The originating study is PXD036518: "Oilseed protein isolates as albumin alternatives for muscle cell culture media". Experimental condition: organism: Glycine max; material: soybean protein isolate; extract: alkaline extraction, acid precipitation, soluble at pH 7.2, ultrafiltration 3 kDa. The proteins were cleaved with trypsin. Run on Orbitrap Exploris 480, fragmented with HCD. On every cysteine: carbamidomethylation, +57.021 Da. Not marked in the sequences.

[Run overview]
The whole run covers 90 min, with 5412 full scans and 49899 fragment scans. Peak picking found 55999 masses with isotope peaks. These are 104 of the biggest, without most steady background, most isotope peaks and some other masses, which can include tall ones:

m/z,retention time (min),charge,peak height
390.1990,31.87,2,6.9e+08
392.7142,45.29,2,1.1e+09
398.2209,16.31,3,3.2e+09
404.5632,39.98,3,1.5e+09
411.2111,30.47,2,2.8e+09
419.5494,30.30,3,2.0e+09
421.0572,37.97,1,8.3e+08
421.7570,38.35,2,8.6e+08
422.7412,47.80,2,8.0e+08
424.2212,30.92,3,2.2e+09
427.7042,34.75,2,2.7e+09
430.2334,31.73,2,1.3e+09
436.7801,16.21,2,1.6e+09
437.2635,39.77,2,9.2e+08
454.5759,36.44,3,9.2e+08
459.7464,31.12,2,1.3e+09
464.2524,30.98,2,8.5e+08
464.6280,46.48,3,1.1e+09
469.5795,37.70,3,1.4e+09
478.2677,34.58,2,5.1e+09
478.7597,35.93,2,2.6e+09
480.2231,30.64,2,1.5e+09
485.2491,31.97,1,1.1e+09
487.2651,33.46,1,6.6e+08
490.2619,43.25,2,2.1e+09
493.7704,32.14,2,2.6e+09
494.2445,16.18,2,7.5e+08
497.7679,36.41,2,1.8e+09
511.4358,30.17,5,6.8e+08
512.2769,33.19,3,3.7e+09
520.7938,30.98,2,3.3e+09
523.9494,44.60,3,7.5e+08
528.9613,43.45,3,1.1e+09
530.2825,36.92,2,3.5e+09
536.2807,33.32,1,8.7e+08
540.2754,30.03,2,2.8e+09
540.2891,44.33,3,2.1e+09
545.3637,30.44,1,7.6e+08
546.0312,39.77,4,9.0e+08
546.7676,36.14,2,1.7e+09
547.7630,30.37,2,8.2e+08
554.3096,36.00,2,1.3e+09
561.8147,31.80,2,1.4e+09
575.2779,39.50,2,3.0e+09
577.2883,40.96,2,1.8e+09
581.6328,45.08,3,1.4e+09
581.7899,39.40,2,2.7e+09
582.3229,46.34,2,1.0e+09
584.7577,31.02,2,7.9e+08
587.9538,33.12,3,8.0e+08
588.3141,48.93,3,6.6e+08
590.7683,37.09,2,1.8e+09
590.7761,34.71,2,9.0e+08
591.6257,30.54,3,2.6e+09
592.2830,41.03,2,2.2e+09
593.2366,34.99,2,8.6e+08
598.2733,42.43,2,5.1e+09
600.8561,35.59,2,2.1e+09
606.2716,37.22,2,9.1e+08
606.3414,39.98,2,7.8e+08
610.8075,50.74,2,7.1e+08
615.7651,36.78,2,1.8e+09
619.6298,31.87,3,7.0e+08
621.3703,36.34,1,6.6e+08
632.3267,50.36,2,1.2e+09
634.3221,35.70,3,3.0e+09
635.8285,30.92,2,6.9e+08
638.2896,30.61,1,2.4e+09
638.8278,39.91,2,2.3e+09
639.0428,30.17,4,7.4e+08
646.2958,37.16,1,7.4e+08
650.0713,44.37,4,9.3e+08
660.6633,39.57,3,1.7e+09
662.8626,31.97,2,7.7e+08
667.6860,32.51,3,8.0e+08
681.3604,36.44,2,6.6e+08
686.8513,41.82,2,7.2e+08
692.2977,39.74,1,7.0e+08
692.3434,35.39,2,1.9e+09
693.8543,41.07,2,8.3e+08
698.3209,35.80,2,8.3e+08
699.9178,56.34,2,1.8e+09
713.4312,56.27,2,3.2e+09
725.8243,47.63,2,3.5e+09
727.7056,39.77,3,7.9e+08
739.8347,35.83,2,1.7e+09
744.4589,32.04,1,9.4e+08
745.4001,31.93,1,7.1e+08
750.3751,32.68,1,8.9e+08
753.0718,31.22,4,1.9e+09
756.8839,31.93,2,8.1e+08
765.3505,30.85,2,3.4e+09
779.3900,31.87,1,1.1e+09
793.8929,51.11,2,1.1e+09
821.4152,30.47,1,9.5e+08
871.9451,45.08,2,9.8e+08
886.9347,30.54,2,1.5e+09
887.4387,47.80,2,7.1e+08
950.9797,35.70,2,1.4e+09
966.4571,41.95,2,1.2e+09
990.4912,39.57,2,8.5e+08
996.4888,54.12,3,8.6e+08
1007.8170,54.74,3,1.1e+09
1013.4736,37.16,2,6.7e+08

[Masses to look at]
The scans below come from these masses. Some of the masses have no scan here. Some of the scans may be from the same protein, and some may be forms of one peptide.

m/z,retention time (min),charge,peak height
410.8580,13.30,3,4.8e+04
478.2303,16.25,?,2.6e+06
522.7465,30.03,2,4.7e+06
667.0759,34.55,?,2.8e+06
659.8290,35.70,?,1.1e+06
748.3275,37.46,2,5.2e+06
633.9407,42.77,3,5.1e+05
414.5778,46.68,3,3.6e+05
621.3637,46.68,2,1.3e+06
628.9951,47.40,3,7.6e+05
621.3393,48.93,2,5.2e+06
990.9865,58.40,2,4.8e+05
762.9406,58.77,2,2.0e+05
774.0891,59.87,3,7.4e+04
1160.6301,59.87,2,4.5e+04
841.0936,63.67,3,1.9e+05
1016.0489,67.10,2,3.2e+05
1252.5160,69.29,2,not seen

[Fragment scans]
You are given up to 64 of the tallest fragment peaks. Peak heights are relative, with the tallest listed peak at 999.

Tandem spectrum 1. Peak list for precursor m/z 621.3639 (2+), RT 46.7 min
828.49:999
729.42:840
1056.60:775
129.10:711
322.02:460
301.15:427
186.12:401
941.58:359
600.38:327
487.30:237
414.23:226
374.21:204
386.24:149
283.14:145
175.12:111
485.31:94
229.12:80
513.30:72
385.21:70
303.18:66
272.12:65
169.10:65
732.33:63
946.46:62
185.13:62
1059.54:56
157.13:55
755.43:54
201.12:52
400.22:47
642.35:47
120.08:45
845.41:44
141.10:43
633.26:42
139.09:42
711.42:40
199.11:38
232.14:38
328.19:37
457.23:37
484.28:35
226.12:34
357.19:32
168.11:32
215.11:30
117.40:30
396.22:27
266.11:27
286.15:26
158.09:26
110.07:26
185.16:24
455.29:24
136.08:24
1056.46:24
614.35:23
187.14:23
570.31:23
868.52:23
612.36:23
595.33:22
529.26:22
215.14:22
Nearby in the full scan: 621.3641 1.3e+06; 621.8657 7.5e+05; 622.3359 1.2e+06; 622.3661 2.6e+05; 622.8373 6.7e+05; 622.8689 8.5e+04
Explained peaks: 158.09 y1-NH3 | 168.11 b2-H2O | 169.10 b2-NH3 | 175.12 y1 | 186.12 b2 | 201.12 internal-DI-CO | 215.11 y2-NH3 | 229.12 internal-DI | 232.14 y2 | 283.14 b3-H2O | 286.15 y3-NH3 | 301.15 b3 | 303.18 y3 | 328.19 internal-DIV | 357.19 y4-NH3 | 374.21 y4 | 386.24 a4 | 396.22 b4-H2O | 414.23 b4 | 455.29 internal-IVEL | 457.23 internal-DIVE | 485.31 a5 | 487.30 y5 | 513.30 b5 | 600.38 y6 | 612.36 parent-H2O++ | 614.35 a6 | 642.35 b6 | 711.42 y7-H2O | 729.42 y7 | 755.43 b7 | 828.49 y8 | 868.52 b8 | 941.58 y9 | 1056.60 y10
Matches:
1. GKDIVELIAAGR 0.99
Probably mixed in: AILTLVNNDDR, 2+, precursor 622.34. Ions: 185.13 b2 | 633.26 y5 | 732.33 y6 | 845.41 y7 | 946.46 y8 | 1059.54 y9

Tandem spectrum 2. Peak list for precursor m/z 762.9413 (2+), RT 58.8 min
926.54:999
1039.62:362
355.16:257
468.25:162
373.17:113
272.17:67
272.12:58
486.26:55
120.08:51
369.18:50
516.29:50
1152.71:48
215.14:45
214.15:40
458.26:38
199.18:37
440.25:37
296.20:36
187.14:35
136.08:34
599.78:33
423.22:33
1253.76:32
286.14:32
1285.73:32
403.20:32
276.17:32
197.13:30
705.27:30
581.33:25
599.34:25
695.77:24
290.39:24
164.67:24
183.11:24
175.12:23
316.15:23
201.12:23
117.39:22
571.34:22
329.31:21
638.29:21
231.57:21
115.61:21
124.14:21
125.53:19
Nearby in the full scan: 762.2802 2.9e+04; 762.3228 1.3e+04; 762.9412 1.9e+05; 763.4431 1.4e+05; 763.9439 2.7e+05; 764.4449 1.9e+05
Explained peaks: 175.12 y1 | 183.11 internal-VT-H2O | 187.14 internal-TI-CO | 197.13 internal-TI-H2O | 201.12 internal-VT | 215.14 internal-TI | 272.12 b3 | 316.15 internal-DVT | 355.16 b4-H2O | 373.17 b4 | 403.20 y3 | 458.26 a5 | 468.25 b5-H2O | 486.26 b5 | 516.29 y4 | 571.34 a6 | 581.33 b6-H2O | 599.34 b6 | 926.54 y8 | 1039.62 y9 | 1152.71 y10 | 1253.76 y11
Matches:
1. GDVTILPTLVINNR 0.50
2. GDVTILPTIVINNR 0.50
These differ only by I and L, which have the same mass.

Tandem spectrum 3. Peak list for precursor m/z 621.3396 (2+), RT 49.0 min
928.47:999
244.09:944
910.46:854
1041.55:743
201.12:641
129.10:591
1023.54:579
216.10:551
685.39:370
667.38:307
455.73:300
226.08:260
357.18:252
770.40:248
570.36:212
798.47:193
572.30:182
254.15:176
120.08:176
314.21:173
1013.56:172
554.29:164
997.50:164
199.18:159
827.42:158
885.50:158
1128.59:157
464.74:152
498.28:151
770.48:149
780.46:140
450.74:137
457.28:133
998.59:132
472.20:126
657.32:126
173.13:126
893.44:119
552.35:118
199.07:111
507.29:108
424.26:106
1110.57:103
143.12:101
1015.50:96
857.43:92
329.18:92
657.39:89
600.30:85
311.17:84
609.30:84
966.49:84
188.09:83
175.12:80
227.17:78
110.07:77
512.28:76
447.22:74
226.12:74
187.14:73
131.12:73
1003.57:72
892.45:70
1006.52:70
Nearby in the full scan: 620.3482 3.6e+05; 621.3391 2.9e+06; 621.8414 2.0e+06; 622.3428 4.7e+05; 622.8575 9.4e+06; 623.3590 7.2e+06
Explained peaks: 173.13 a2 | 175.12 y1 | 201.12 b2 | 314.21 b3 | 455.73 y8-H2O++ | 464.74 y8++ | 512.28 y9-H2O++ | 857.43 b8 | 910.46 y8-H2O | 928.47 y8 | 1023.54 y9-H2O | 1041.55 y9 | 1110.57 y10-H2O | 1128.59 y10
Matches:
1. LSLAEEVDLPR 0.75

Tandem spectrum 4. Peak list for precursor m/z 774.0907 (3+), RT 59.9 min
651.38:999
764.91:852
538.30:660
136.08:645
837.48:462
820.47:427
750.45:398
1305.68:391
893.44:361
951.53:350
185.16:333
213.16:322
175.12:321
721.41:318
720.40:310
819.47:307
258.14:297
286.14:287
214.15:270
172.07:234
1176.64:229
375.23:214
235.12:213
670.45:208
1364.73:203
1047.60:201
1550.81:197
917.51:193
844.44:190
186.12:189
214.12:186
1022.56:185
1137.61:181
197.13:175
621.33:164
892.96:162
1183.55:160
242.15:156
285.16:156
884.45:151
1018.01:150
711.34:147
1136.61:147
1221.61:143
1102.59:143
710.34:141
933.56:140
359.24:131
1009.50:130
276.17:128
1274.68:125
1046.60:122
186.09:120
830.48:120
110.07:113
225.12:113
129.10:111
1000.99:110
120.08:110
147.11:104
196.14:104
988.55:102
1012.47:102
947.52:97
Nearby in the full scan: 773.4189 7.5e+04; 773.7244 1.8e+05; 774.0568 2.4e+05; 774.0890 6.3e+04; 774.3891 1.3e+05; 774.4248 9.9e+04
Explained peaks: 129.10 y1-H2O | 136.08 Y immonium | 147.11 y1 | 185.16 a2 | 213.16 b2 | 670.45 y6 | 830.48 y7 | 917.51 y8 | 947.52 b9 | 988.55 y9 | 1102.59 y10 | 1274.68 y12
Matches:
1. VLLGSVTNYVTANASCPITIVK 0.90
Probably mixed in: QLEENLVVFDLAR, 2+, precursor 773.42. Ions: 175.12 y1 | 242.15 b2 | 359.24 y3 | 621.33 y5 | 720.40 y6 | 819.47 y7 | 1046.60 y9

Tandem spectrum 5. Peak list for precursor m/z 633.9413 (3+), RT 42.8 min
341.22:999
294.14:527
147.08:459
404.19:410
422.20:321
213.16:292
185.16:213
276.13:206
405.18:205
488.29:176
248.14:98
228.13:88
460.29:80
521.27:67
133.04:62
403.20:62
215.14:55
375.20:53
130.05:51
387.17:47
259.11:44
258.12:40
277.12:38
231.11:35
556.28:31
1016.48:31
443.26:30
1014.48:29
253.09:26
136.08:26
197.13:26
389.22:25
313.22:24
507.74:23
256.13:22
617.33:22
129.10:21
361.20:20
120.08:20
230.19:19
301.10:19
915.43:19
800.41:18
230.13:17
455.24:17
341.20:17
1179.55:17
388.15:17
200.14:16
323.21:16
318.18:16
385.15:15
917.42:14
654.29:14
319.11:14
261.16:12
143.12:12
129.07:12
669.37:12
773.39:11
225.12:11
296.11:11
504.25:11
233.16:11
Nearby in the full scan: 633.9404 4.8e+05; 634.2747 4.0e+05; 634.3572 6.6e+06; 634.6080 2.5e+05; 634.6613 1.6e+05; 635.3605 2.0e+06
Explained peaks: 129.10 y1-H2O | 133.04 C(cam) immonium | 136.08 Y immonium | 215.14 a2 | 225.12 b2-H2O | 261.16 y2 | 318.18 y3 | 385.15 b3-H2O | 455.24 y4 | 556.28 y5 | 669.37 y6 | 800.41 y7 | 915.43 y8 | 1016.48 y9 | 1179.55 y10
Matches:
1. ELCGTCYTDMITHGNK 0.90

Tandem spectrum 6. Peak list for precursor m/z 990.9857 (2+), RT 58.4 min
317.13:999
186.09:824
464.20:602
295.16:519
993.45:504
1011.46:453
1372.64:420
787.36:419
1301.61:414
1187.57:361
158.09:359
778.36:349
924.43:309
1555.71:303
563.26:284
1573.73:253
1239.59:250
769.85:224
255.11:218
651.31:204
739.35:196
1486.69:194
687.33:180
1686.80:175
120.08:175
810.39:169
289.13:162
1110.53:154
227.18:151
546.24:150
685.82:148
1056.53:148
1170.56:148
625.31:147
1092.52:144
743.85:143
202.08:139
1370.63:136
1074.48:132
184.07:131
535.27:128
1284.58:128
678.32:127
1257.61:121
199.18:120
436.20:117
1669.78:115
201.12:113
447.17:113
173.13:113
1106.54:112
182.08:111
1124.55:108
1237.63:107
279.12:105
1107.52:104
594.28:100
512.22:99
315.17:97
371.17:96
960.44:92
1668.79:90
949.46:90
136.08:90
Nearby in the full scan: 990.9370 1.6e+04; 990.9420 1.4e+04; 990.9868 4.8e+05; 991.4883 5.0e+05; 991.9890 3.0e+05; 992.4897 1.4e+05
Explained peaks: -
Matches: unidentified

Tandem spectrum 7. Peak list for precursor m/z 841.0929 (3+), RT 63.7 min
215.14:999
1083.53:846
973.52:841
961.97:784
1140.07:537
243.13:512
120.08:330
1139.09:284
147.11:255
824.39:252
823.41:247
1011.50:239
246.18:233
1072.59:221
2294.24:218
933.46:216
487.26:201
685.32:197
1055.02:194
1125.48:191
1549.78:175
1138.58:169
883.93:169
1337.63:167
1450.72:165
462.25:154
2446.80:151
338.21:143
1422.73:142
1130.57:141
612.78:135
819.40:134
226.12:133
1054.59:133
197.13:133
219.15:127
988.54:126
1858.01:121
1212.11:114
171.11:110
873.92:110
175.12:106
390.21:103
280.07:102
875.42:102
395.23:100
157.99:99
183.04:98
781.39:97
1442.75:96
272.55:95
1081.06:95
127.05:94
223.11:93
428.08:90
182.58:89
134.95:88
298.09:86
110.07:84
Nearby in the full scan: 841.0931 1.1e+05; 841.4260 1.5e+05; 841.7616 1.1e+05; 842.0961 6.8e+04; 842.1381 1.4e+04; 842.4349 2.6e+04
Explained peaks: 120.08 F immonium | 147.11 y1 | 171.11 internal-LG | 215.14 a2 | 243.13 b2 | 246.18 y2 | 338.21 b3-H2O | 395.23 b4-H2O | 462.25 y4 | 819.40 y14++ | 883.93 y15++ | 933.46 y16++ | 961.97 y17++ | 1011.50 y18++ | 1055.02 y19++ | 1083.53 y20++ | 1140.07 y21++
Matches:
1. EILGSVGVEADEDRIESFLSEVK 0.99

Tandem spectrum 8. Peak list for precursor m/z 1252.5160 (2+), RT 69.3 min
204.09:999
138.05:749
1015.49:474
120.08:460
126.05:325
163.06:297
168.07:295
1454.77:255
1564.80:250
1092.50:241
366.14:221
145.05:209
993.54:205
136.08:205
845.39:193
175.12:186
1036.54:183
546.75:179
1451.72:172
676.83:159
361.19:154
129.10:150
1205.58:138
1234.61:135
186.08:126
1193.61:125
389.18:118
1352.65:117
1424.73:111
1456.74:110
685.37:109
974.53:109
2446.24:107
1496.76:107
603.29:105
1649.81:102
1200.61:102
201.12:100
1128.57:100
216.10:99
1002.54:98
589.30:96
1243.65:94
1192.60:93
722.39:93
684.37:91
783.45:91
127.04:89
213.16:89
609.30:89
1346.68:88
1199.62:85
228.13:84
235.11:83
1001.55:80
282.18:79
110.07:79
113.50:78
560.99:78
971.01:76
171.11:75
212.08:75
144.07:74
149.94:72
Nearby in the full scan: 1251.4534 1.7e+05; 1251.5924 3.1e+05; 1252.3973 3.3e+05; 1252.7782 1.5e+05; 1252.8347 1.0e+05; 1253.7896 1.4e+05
Explained peaks: -
Matches: no reliable match

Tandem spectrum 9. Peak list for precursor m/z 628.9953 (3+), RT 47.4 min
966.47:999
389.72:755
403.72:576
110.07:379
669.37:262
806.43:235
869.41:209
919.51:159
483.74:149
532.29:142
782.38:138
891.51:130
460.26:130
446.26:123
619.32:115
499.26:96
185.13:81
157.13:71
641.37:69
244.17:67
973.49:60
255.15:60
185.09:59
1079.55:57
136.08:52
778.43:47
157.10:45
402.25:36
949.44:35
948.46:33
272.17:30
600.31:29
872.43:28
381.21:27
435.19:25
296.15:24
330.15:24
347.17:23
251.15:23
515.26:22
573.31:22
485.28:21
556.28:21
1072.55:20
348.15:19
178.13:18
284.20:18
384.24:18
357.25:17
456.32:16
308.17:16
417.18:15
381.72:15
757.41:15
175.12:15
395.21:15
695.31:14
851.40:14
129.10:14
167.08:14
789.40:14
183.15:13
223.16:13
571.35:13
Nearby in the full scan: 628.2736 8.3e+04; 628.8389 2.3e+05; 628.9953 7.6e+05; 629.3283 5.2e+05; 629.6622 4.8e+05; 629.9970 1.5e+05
Explained peaks: -
Matches: none found

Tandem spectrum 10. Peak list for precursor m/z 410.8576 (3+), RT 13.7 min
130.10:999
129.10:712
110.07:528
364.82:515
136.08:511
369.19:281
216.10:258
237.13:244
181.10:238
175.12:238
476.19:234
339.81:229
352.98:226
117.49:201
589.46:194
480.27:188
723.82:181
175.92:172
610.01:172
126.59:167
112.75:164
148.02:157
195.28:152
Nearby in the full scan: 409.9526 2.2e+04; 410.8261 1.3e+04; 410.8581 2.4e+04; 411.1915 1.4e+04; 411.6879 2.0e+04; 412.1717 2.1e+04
Explained peaks: -
Matches: not identified

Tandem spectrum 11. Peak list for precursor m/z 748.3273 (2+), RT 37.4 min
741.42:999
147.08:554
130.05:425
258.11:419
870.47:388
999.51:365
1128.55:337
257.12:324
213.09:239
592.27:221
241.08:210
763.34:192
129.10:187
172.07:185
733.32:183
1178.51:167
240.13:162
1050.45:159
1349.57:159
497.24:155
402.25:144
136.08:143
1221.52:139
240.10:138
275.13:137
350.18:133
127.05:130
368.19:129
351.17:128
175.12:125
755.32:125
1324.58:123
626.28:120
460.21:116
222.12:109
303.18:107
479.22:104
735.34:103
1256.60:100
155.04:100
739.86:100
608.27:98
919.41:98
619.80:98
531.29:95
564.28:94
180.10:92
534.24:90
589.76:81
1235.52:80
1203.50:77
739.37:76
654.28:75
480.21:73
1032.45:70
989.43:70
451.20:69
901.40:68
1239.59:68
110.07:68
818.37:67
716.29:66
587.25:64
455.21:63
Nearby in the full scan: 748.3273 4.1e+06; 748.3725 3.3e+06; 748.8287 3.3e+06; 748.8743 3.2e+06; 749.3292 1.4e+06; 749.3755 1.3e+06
Explained peaks: -
Matches: none found

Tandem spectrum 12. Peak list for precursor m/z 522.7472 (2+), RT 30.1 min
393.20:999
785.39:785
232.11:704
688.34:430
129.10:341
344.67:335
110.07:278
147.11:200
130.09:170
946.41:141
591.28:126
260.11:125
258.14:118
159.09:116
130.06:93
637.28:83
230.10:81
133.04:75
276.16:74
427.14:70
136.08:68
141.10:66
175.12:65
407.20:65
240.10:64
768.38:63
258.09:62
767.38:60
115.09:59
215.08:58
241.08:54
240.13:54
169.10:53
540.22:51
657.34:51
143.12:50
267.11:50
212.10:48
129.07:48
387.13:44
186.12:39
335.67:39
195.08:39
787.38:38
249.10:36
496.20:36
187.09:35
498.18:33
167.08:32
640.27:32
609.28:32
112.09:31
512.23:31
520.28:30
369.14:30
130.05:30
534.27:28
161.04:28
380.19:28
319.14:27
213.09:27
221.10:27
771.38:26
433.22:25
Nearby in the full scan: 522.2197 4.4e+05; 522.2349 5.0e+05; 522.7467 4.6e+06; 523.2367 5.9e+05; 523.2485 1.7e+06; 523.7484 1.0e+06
Explained peaks: 112.09 R-NH3 immonium | 133.04 a1 | 175.12 y1 | 232.11 a2 | 260.11 b2 | 335.67 y7-H2O++ | 344.67 y7++ | 393.20 y8++ | 433.22 y4 | 534.27 y5 | 591.28 y6 | 688.34 y7 | 767.38 y8-H2O | 785.39 y8
Matches:
1. CVPPGTSGNR 0.99

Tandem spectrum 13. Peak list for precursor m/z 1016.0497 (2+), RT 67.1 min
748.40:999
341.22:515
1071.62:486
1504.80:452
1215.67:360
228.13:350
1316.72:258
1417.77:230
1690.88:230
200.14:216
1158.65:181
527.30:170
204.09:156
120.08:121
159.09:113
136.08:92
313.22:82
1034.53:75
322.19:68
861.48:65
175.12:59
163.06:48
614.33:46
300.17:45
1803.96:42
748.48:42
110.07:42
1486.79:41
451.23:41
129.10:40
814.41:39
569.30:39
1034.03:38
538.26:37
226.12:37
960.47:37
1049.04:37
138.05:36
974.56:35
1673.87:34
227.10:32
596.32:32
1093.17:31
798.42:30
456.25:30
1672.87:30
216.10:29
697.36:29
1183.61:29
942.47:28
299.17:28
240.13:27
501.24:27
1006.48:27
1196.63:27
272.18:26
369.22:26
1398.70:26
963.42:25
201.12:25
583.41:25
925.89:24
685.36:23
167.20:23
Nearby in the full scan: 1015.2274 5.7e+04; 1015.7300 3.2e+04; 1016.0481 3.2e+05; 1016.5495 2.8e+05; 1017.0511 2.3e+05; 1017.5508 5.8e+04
Explained peaks: 120.08 F immonium | 159.09 W immonium | 175.12 y1 | 200.14 a2 | 201.12 internal-LS | 228.13 b2 | 272.18 internal-LW-CO | 300.17 internal-LW | 313.22 a3 | 322.19 y2 | 341.22 b3 | 451.23 y3 | 527.30 b4 | 538.26 y4 | 596.32 b5-H2O | 614.33 b5 | 697.36 b6-H2O | 748.40 y6 | 798.42 b7-H2O | 861.48 y7 | 942.47 b9-H2O | 960.47 b9 | 974.56 y8 | 1071.62 y9 | 1158.65 y10 | 1215.67 y11 | 1316.72 y12 | 1417.77 y13 | 1486.79 y14-H2O | 1504.80 y14 | 1672.87 y15-H2O | 1673.87 y15-H2O iso1 | 1690.88 y15 | 1803.96 y16
Matches:
1. NLLWSTTGSPLIPLSEFR 0.99

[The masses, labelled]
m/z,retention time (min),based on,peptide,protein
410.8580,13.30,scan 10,unknown,-
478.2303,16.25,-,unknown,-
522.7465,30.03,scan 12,CVPPGTSGNR,GASA26
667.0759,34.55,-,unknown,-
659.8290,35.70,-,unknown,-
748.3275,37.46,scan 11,unknown,-
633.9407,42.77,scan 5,ELCGTCYTDMITHGNK,GASA26
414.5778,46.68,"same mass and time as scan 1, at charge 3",GKDIVELIAAGR,Uncharacterized protein (C6SWA9)
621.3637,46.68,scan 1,GKDIVELIAAGR,Uncharacterized protein (C6SWA9)
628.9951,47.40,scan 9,unknown,-
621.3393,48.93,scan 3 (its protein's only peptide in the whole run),LSLAEEVDLPR (uncertain),"Uncharacterized protein (A0A0R0ID92), if the peptide is right (rests on one peptide)"
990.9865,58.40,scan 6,unknown,-
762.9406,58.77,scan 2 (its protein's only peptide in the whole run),GDVTILPTLVINNR (I or L uncertain),Vacuolar-sorting receptor 1 isoform X1 (A0ABM2YYA0) (rests on one peptide)
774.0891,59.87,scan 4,VLLGSVTNYVTANASCPITIVK,UspA domain-containing protein (C6SVX3)
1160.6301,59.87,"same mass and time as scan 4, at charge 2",VLLGSVTNYVTANASCPITIVK,UspA domain-containing protein (C6SVX3)
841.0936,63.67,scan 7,EILGSVGVEADEDRIESFLSEVK,Uncharacterized protein (C6SWA9)
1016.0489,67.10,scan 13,NLLWSTTGSPLIPLSEFR,UspA domain-containing protein (C6SVX3)
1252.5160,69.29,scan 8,unknown,-

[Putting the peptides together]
- Scans 1 and 7: 2 peptides of Uncharacterized protein (LOC100499761, C6SWA9). These scans cover residues 25-59 of its 114 residues.
- Scans 4 and 13: 2 peptides of UspA domain-containing protein (LOC100499728, C6SVX3). These scans cover residues 50-67 and 136-157 of its 164 residues.
- Scans 5 and 12: 2 peptides of Snakin-2 (GASA26, A0A0R0FKI8). These scans cover residues 86-111 of its 115 residues.